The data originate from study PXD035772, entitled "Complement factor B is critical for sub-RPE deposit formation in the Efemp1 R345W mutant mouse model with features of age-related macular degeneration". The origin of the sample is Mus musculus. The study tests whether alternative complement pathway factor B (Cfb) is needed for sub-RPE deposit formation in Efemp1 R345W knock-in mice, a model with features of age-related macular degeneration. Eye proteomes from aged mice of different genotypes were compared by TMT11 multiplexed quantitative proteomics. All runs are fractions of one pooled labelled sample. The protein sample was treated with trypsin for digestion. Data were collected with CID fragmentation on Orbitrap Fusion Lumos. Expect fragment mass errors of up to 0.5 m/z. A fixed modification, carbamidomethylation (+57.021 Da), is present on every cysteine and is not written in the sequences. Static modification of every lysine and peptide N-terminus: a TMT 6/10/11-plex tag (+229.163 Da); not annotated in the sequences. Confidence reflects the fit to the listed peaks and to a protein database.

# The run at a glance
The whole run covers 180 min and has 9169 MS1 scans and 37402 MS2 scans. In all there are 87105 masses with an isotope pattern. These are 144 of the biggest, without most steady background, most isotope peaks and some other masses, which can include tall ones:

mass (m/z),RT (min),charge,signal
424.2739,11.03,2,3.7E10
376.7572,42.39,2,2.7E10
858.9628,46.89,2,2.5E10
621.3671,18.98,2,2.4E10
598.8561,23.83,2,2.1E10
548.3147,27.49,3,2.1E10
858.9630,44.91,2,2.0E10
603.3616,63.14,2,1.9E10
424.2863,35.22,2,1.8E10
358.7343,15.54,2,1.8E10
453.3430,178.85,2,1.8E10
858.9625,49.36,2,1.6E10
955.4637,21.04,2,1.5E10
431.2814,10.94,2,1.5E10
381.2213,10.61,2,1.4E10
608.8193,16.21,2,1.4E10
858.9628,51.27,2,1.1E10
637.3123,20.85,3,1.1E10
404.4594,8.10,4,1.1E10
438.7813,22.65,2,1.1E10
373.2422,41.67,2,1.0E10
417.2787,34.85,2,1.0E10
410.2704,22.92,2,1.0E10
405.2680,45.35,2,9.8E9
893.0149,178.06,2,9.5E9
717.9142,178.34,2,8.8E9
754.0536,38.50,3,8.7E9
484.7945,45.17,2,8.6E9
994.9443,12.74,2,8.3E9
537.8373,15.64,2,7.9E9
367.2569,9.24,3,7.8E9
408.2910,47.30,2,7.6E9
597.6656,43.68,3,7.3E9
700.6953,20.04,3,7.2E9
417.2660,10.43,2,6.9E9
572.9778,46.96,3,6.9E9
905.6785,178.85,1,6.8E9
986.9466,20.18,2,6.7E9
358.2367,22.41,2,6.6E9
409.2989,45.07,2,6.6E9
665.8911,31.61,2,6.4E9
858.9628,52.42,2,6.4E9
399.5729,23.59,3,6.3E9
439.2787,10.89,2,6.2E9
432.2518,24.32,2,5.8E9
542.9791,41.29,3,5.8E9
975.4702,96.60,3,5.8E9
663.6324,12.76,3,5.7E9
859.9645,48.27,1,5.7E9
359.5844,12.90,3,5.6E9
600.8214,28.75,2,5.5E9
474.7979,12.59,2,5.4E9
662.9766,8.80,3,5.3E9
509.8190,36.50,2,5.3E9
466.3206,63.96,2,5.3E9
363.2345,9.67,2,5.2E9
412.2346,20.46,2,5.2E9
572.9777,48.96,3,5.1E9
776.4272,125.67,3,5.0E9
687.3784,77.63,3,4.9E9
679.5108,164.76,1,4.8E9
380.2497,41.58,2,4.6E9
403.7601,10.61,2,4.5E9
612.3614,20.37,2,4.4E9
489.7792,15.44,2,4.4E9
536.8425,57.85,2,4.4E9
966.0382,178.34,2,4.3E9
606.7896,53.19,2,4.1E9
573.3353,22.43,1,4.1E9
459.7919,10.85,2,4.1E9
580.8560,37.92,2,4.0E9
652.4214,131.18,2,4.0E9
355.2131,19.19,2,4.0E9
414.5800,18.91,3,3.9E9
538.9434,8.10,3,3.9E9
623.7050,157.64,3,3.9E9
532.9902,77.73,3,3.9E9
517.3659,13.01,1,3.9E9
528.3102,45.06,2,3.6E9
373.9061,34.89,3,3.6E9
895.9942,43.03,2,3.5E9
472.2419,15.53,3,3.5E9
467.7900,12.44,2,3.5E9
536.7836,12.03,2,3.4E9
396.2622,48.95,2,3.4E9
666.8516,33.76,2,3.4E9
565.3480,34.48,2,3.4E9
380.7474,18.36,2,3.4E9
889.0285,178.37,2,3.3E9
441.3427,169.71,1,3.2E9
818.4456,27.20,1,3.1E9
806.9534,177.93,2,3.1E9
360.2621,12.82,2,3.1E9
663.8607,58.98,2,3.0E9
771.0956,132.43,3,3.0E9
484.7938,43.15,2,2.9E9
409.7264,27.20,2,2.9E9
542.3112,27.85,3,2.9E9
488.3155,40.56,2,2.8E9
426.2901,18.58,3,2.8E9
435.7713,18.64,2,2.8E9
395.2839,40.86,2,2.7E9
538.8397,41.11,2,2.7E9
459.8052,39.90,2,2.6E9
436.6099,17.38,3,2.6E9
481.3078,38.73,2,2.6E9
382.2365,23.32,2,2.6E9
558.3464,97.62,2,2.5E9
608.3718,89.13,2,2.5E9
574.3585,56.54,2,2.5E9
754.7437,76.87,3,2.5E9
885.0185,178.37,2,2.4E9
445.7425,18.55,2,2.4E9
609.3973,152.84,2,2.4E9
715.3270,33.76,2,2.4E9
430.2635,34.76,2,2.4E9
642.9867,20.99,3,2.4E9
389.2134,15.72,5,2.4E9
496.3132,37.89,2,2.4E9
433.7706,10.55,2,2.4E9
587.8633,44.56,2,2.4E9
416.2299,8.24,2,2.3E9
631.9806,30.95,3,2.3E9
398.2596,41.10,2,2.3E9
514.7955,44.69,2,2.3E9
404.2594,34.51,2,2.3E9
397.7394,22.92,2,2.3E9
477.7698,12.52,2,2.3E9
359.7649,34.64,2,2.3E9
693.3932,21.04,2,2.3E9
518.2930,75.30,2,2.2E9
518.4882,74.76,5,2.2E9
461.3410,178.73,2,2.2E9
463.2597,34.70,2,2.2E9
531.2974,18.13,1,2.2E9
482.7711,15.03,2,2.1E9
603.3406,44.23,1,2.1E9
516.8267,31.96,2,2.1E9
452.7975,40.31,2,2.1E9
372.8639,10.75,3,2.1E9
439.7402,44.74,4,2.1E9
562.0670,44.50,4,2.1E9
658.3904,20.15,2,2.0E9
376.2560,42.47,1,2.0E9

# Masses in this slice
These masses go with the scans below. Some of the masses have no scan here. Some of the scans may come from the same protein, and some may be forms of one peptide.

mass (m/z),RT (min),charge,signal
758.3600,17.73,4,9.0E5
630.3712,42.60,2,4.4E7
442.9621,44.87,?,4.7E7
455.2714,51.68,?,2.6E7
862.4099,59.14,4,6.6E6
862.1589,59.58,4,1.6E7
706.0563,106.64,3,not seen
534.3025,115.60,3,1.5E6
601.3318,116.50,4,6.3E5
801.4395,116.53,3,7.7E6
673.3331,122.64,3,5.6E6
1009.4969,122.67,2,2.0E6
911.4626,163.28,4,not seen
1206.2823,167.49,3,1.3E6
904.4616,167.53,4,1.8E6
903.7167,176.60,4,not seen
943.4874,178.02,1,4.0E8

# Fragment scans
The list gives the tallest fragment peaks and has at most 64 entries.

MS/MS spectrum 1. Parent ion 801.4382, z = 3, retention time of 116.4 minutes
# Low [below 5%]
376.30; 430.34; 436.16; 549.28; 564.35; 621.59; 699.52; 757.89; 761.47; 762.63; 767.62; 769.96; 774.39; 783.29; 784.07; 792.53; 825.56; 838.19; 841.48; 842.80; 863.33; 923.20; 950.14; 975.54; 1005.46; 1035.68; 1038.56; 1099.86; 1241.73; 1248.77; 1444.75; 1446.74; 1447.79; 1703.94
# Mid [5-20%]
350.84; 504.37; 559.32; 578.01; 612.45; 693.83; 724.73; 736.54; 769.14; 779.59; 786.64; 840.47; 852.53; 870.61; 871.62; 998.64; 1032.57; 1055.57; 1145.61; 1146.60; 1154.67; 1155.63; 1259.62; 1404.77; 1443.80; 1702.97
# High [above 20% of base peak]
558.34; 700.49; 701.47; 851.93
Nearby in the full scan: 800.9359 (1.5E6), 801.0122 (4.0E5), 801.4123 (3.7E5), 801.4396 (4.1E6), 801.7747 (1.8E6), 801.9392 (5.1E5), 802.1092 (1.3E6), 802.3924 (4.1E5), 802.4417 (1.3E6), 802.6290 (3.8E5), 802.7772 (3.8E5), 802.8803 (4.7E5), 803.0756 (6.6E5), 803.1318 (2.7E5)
Marked peaks: y1 +K = 376.30, y2 +Q = 504.37, y4 +PV = 700.49, y4^2+ = 350.84, y6 +GL = 870.61, y7 +Q = 998.64, y9 +SY = 1248.77, y15^2+ = 923.20, b2 +EA = 430.34, b3 +Q = 558.34, b6 +PGQ = 840.47, b8 +SQ = 1055.57, b9 +V = 1154.67, b9^2+ = 578.01, b10 +S = 1241.73, b10^2+ = 621.59, b11 +Y = 1404.77, b14 +QGL = 1702.97, b14^2+ = 851.93, b16^2+ +PV = 950.14, b8-NH3 = 1038.56, b10-H2O^2+ = 612.45, b11-H2O^2+ = 693.83, b12-H2O^2+ = 757.89, b13-H2O^2+ = 786.64, b3 M+1 = 559.32, y4 M+1 = 701.47, b6 M+1 = 841.48, y6 M+1 = 871.62, b9 M+1 = 1155.63, b14 M+1 = 1703.94
Peptide call: EAQPGQSQVSYQGLPVQK 99%
From: Latent-transforming growth factor beta-binding protein 1 (Ltbp1, Q8CG19)

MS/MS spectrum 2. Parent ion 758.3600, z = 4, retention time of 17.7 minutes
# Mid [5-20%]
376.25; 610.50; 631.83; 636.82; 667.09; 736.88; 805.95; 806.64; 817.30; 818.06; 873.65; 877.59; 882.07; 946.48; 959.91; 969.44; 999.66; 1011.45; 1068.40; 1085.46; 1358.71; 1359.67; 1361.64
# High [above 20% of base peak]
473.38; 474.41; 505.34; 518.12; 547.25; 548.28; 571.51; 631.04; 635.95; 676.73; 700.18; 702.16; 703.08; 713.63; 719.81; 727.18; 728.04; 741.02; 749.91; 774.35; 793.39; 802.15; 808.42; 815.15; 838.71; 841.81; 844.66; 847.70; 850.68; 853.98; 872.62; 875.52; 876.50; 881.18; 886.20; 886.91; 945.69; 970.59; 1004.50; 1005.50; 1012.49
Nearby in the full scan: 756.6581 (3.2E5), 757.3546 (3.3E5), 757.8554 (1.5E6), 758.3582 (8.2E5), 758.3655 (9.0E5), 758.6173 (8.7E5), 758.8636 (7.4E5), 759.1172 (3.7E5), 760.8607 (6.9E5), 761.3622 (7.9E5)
Marked peaks: y1 +K = 376.25, y2 +P = 473.38, y3 +H = 610.50, y11^2+ = 702.16, y13^2+ +ET = 817.30, y14^2+ +Q = 881.18, y15^2+ +E = 945.69, b6 = 875.52, b7 +E = 1004.50, b8^2+ +H = 571.51, b9^2+ +E = 635.95, b10^2+ +Q = 700.18, b13^2+ +ETA = 850.68, b14^2+ +A = 886.20, b19^3+ = 774.35, b12-H2O^2+ = 805.95, y15^3+ or y9^2+ = 631.04, b12^2+ or y20^3+ = 815.15, y2 M+1 = 474.41, b7 M+1 = 1005.50
Peptide call: TEQASEEHEQETAAPEHEGTHPK 90%
From: A-kinase anchor protein 12 (Akap12, Q9WTQ5)

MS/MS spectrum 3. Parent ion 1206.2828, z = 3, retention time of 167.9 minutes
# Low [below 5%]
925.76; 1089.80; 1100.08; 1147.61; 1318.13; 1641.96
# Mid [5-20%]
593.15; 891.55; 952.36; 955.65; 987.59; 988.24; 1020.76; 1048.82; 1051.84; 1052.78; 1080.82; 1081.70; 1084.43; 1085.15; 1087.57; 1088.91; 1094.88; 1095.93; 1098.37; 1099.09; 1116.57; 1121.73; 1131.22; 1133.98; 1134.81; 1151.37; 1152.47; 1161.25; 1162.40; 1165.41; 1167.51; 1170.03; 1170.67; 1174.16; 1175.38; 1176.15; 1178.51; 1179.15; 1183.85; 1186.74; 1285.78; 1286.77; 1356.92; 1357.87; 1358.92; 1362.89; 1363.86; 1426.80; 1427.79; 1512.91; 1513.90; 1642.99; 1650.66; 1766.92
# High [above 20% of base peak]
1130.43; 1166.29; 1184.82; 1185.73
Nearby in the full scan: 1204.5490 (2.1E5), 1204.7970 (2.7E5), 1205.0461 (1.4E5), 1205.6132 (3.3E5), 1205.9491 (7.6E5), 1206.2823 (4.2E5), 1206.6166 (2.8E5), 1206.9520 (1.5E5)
Marked peaks: y6 = 891.55, y8 +PV = 1087.57, y9 +P = 1184.82, y9^2+ = 593.15, y10 +T = 1285.78, y11 +A = 1356.92, y13 +GV = 1512.91, y14 +E = 1641.96, y16^2+ +HA = 925.76, y20^2+ = 1170.67, b20^2+ = 1166.29, y9 M+1 = 1185.73, y11 M+1 = 1357.87, y13 M+1 = 1513.90
Peptide call: SPSWISASMTEPLEHAEGVATPPVGEVTEK with a sodium ion in place of a proton (+21.982 Da); the site is not settled 40%
From: A-kinase anchor protein 12 (Akap12, Q9WTQ5), if the peptide is right

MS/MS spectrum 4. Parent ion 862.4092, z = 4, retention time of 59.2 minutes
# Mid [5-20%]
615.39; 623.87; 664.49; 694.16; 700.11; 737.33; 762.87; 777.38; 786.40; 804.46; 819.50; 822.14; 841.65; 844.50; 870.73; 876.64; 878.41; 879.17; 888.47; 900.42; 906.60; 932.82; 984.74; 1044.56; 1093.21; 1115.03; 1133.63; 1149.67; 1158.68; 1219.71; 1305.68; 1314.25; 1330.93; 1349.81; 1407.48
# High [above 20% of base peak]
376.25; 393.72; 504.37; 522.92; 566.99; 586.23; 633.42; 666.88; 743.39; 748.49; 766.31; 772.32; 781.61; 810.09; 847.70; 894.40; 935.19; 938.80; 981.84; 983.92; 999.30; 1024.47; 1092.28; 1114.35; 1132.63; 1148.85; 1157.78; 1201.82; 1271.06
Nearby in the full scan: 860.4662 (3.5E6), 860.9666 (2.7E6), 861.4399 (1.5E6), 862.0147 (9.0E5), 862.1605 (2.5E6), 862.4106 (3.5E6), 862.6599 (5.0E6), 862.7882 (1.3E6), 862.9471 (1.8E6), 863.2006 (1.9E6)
Marked peaks: y1 +K = 376.25, y2 +Q = 504.37, y3 +E = 633.42, y4 +D = 748.49, y5 +A = 819.50, y6 +S = 906.60, y8 +PE = 1132.63, y8^2+ = 566.99, y9 +S = 1219.71, y19^2+ = 1201.82, y21^2+ +EE = 1330.93, b7 = 786.40, b7^2+ = 393.72, b9 +EE = 1044.56, b9^2+ = 522.92, b12^2+ +PGE = 664.49, b14^2+ +YQ = 810.09, b15^2+ +H = 878.41, b16^2+ +I = 935.19, b17^2+ +Q = 999.30, b19^2+ +TE = 1114.35, b19^3+ = 743.39, b20^2+ +S = 1157.78, b20^3+ = 772.32, b22^3+ +PE = 847.70, b23^2+ +S = 1314.25, b24^2+ +A = 1349.81, b24^3+ = 900.42, b25^3+ +D = 938.80, b26^3+ +E = 981.84, b27^3+ +Q = 1024.47, y3-H2O = 615.39, y6-H2O = 888.47, y8 M+1 = 1133.63
Peptide call: RGGGGGDEEPGEYQHIQTESPESADEQK isolated at M+1 98%
From: A-kinase anchor protein 12 (Akap12, Q9WTQ5)

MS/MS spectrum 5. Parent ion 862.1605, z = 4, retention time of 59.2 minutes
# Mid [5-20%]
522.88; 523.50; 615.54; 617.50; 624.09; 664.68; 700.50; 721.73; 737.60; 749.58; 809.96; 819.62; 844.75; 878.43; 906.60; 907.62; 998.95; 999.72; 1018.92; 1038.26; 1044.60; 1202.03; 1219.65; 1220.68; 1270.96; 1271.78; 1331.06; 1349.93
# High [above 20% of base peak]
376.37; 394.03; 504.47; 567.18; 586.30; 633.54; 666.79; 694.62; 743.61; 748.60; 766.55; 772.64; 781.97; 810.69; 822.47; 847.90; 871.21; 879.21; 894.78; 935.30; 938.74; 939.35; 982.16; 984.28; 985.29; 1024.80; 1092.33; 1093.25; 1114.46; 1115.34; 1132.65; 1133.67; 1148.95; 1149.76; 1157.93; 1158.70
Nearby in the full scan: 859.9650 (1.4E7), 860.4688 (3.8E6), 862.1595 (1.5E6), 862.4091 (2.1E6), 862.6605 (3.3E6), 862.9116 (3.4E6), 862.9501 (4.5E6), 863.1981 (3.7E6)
Marked peaks: y1 +K = 376.37, y2 +Q = 504.47, y3 +E = 633.54, y4 +D = 748.60, y5 +A = 819.62, y6 +S = 906.60, y8 +PE = 1132.65, y8^2+ = 567.18, y9 +S = 1219.65, y19^2+ = 1202.03, y20^3+ +E = 844.75, y21^2+ +E = 1331.06, b7^2+ = 394.03, b9 +EE = 1044.60, b9^2+ = 522.88, b12^2+ +PGE = 664.68, b14^2+ +YQ = 809.96, b15^2+ +H = 878.43, b16^2+ +I = 935.30, b17^2+ +Q = 998.95, b17^3+ = 666.79, b19^2+ +TE = 1114.46, b20^2+ +S = 1157.93, b22^2+ +PE = 1270.96, b24^2+ +SA = 1349.93, y3-H2O = 615.54, y4 M+1 = 749.58, y6 M+1 = 907.62, y8 M+1 = 1133.67, y9 M+1 = 1220.68
Peptide call: RGGGGGDEEPGEYQHIQTESPESADEQK 99%
From: A-kinase anchor protein 12 (Akap12, Q9WTQ5)

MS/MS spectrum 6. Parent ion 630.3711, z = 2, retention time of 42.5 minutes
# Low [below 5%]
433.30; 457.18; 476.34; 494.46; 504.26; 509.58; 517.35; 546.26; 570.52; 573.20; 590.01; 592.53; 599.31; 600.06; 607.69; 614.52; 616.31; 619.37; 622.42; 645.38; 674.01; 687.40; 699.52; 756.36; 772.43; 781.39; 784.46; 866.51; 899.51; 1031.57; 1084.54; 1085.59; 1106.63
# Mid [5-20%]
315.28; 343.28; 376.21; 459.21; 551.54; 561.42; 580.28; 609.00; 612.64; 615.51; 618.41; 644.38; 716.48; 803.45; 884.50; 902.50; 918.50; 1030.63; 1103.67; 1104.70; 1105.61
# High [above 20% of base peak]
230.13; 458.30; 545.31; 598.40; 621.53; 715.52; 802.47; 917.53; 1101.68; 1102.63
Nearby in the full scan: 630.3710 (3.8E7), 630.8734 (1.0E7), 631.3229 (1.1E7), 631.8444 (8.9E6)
Marked peaks: y1 +K = 376.21, y2 +Q = 504.26, y3 +G = 561.42, y4 +G = 618.41, y5 +P = 715.52, y6 +S = 802.47, y7 +D = 917.53, b1 +I = 343.28, b2 +D = 458.30, b3 +S = 545.31, b5 +PG = 699.52, b6 +G = 756.36, b7 +Q = 884.50, y6-H2O = 784.46, y7-H2O = 899.51, b7-H2O = 866.51, a1 = 315.28, a3 = 517.35, parent-H2O^2+ = 621.53, b2 M+1 = 459.21, b3 M+1 = 546.26, y4 M+1 = 619.37, y5 M+1 = 716.48, y6 M+1 = 803.45, y7 M+1 = 918.50
Peptide call: IDSPGGQK 99%
From: Latent-transforming growth factor beta-binding protein 1 (Ltbp1, Q8CG19)

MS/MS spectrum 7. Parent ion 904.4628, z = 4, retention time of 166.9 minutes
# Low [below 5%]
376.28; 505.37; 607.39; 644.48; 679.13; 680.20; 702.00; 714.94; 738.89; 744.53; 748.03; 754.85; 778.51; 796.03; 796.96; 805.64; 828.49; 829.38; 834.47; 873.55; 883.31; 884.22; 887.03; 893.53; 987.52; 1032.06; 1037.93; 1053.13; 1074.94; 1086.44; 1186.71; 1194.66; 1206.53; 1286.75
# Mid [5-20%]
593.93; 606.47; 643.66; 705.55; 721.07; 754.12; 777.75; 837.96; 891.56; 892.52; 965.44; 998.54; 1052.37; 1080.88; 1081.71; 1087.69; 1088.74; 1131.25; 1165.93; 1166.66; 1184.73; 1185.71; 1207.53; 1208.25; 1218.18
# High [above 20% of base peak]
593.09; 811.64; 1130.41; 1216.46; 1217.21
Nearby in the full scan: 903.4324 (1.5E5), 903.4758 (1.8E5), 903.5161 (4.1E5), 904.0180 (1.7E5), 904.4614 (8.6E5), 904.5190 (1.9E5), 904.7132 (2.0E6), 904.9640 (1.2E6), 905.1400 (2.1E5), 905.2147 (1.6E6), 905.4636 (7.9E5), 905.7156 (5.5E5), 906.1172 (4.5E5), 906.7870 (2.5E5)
Marked peaks: y1 +K = 376.28, y2 +E = 505.37, y3 +T = 606.47, y4 +V = 705.55, y5 +E = 834.47, y8 +PVG = 1087.69, y9 +P = 1184.73, y9^2+ = 593.09, b16^2+ = 987.52, b17^2+ +E = 1052.37, b18^2+ +G = 1080.88, b19^2+ +V = 1130.41, b20^2+ +A = 1165.93, b21^2+ +T = 1216.46, y9-H2O = 1166.66, y6 or b6 = 891.56, y3 M+1 = 607.39, y8 M+1 = 1088.74, y9 M+1 = 1185.71
Peptide call: SPSW(+3.99)ISASMTEP(+15.99)LEHAEGVATPPVGEVTEK 15%; SPSW(+3.99)ISASM(+15.99)TEPLEHAEGVATPPVGEVTEK 15%
From: A-kinase anchor protein 12 (Akap12, Q9WTQ5), if the peptide is right

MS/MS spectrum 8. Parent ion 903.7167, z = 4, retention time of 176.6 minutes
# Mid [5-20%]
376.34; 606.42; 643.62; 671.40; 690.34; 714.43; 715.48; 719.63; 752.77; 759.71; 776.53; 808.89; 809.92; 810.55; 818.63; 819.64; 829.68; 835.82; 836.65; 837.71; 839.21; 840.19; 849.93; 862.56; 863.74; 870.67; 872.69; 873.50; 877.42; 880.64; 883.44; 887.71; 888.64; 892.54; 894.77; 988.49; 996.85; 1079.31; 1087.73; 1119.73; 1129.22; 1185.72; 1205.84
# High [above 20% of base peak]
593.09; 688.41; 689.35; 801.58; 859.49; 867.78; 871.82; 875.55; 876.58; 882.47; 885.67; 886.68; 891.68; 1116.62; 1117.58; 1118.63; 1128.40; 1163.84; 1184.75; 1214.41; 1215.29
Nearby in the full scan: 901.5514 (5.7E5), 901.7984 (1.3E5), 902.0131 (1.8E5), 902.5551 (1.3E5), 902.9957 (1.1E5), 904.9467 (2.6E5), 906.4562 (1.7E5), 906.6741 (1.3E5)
Marked peaks: y1 +K = 376.34, y3 +TE = 606.42, y6 +GEV = 891.68, y8 +PV = 1087.73, y9 +P = 1184.75, y9^2+ = 593.09, b19^2+ = 1128.40, b20^2+ +A = 1163.84, b21^2+ +T = 1214.41, y4-NH3 = 688.41, y6-H2O = 873.50, y6 M+1 = 892.54, y9 M+1 = 1185.72
Peptide call: SPSWISASM(+15.99)TEPLEHAEGVATPPVGEVTEK isolated at M+1 40%; SPSWISASMTEP(+15.99)LEHAEGVATPPVGEVTEK isolated at M+1 15%; SP(+15.99)SWISASMTEPLEHAEGVATPPVGEVTEK isolated at M+1 5%
From: A-kinase anchor protein 12 (Akap12, Q9WTQ5), if the peptide is right

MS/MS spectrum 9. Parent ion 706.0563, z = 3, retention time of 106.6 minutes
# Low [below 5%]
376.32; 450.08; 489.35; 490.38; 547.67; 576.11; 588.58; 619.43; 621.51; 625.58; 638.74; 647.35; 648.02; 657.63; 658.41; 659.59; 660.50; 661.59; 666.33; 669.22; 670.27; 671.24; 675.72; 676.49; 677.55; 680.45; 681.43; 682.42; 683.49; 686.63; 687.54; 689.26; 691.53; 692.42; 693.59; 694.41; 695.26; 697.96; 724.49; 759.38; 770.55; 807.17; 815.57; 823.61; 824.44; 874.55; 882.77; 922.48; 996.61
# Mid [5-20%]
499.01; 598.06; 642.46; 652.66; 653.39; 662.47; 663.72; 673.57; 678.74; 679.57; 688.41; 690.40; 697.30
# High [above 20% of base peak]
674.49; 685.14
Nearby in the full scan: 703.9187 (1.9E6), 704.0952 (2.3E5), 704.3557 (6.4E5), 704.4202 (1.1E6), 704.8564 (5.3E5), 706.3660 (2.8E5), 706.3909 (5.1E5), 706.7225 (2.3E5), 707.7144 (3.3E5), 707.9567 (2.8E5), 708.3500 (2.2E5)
Marked peaks: y8 = 922.48, b7 = 996.61, b11^2+ = 697.30, b11-NH3^2+ or b11-H2O^2+ = 688.41
Peptide call: IRVNAVNPTVVM(+15.99)TPM(+15.99)GR 95%
From: L-xylulose reductase (Dcxr, Q91X52)

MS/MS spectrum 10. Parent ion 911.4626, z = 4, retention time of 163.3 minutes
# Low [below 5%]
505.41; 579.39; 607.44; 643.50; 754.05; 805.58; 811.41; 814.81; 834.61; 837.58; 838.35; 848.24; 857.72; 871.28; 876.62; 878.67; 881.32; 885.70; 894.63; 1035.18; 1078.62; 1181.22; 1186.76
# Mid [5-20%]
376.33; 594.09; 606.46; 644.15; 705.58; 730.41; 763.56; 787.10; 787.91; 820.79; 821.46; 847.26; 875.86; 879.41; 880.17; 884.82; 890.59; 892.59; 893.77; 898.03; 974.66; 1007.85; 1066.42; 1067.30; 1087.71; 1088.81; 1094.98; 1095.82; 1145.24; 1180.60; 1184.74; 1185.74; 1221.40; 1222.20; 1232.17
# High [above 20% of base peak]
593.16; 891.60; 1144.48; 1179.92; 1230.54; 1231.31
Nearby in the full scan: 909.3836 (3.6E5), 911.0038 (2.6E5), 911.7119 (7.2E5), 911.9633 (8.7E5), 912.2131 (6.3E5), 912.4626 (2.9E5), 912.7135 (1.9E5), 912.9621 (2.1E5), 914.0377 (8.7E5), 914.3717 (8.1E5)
Marked peaks: y1 +K = 376.33, y2 +E = 505.41, y3 +T = 606.46, y4 +V = 705.58, y5 +E = 834.61, y6 +G = 891.60, y8 +PV = 1087.71, y9 +P = 1184.74, y9^2+ = 593.16, y10^2+ +T = 643.50, y14^2+ = 821.46, b17^2+ = 1066.42, b19^2+ +GV = 1144.48, b20^2+ +A = 1179.92, b21^2+ +T = 1230.54, b21-H2O^2+ = 1221.40, b18^2+ or y19^2+ = 1094.98, y3 M+1 = 607.44, y6 M+1 = 892.59, y9 M+1 = 1185.74
Peptide call: SPSW(+31.99)ISASM(+15.99)TEPLEHAEGVATPPVGEVTEK 40%; SP(+15.99)SW(+31.99)ISASMTEPLEHAEGVATPPVGEVTEK 35%
From: A-kinase anchor protein 12 (Akap12, Q9WTQ5), if the peptide is right

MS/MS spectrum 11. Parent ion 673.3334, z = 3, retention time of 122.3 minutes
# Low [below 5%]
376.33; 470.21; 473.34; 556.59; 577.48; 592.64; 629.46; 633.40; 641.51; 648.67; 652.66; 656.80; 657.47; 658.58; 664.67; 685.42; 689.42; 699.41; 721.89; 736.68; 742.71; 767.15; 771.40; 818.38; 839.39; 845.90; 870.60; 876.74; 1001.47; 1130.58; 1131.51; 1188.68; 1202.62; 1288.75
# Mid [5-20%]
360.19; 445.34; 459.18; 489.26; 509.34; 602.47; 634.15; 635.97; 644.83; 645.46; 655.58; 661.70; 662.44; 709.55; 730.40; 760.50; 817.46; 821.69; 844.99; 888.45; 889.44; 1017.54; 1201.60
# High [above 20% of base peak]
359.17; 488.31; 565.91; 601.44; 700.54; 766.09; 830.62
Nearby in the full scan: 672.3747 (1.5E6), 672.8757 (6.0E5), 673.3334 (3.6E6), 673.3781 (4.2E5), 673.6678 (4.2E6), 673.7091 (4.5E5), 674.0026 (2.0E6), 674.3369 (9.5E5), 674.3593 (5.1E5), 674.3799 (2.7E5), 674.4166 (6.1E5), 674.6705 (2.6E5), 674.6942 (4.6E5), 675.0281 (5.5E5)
Marked peaks: y3 +PSR = 359.17, y4 +E = 488.31, y6 +EI = 730.40, y7 +S = 817.46, y8 +A = 888.45, y9 +L = 1001.47, b5 = 689.42, b6 +A = 760.50, b8 +EQ = 1017.54, b8^2+ = 509.34, b9 +L = 1130.58, b10 +A = 1201.60, b11 +S = 1288.75, b11^2+ = 644.83, b12^2+ +E = 709.55, b13^2+ +I = 766.09, b14^2+ +E = 830.62, b11-H2O^2+ = 635.97, b12-H2O^2+ = 700.54, y5 or b10^2+ = 601.44, y3 M+1 = 360.19, y4 M+1 = 489.26, y7 M+1 = 818.38, b9 M+1 = 1131.51, b10 M+1 = 1202.62
Peptide call: AEDSGAEQLASEIEPSR 99%
From: A-kinase anchor protein 12 (Akap12, Q9WTQ5)

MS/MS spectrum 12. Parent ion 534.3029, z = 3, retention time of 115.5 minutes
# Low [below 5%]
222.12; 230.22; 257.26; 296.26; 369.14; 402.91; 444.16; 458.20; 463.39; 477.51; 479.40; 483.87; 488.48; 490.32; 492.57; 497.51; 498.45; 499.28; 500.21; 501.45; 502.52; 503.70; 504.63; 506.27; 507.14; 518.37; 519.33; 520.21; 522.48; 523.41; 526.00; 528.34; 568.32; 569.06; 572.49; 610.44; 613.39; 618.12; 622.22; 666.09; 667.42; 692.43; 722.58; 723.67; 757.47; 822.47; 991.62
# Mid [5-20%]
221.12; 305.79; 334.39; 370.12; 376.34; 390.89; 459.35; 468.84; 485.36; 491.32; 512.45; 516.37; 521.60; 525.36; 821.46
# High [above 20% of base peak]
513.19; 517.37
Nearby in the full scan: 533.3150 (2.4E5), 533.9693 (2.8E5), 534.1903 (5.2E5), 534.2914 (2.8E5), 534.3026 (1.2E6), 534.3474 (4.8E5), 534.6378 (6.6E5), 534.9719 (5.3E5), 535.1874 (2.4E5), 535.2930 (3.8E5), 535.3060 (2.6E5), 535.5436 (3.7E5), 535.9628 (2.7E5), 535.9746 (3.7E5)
Marked peaks: y1 +K = 376.34, y2 +H = 513.19, y3 +P = 610.44, y3^2+ = 305.79, y4 +G = 667.42, y5^2+ +L = 390.89, b4 = 692.43, b5 +E = 821.46, b7 +LG = 991.62, b2-H2O = 490.32, b2-NH3 = 491.32, b5 M+1 = 822.47
Peptide call: M(+15.99)MALELGPHK 50%; MM(+15.99)ALELGPHK 45%
From: L-xylulose reductase (Dcxr, Q91X52)

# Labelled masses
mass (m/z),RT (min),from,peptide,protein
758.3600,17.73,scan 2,TEQASEEHEQETAAPEHEGTHPK,Akap12
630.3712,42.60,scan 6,IDSPGGQK,Ltbp1
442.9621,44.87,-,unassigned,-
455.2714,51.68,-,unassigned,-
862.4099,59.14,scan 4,RGGGGGDEEPGEYQHIQTESPESADEQK isolated at M+1,Akap12
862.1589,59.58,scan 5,RGGGGGDEEPGEYQHIQTESPESADEQK,Akap12
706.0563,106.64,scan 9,IRVNAVNPTVVM(+15.99)TPM(+15.99)GR,Dcxr
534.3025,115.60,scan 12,M(+15.99)MALELGPHK (site uncertain),Dcxr
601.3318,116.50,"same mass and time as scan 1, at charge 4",EAQPGQSQVSYQGLPVQK,Ltbp1
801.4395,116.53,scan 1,EAQPGQSQVSYQGLPVQK,Ltbp1
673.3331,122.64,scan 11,AEDSGAEQLASEIEPSR,Akap12
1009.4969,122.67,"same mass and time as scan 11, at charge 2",AEDSGAEQLASEIEPSR,Akap12
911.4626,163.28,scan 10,SPSW(+31.99)ISASM(+15.99)TEPLEHAEGVATPPVGEVTEK (only a guess),"Akap12, if the peptide is right"
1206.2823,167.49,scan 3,"SPSWISASMTEPLEHAEGVATPPVGEVTEK and a sodium ion in place of a proton (+21.982 Da), position not fixed by the fragments (only a guess)","Akap12, if the peptide is right"
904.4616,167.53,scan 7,SPSW(+3.99)ISASMTEP(+15.99)LEHAEGVATPPVGEVTEK (only a guess),"Akap12, if the peptide is right"
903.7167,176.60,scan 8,SPSWISASM(+15.99)TEPLEHAEGVATPPVGEVTEK isolated at M+1 (only a guess),"Akap12, if the peptide is right"
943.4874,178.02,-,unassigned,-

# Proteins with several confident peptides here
- Scans 1 and 6: 2 peptides of Latent-transforming growth factor beta-binding protein 1 (Ltbp1, Q8CG19). These scans cover residues 495-502 and 505-522 of its 1712 residues.
- Scans 2, 4, 5 and 11: 3 peptides of A-kinase anchor protein 12 (Akap12, Q9WTQ5). These scans cover residues 521-548, 764-780 and 1311-1333 of its 1684 residues. Scans 3, 7, 8 and 10 may belong here too.
- Scans 9 and 12: 2 peptides of L-xylulose reductase (Dcxr, Q91X52). These scans cover residues 162-188 of its 244 residues.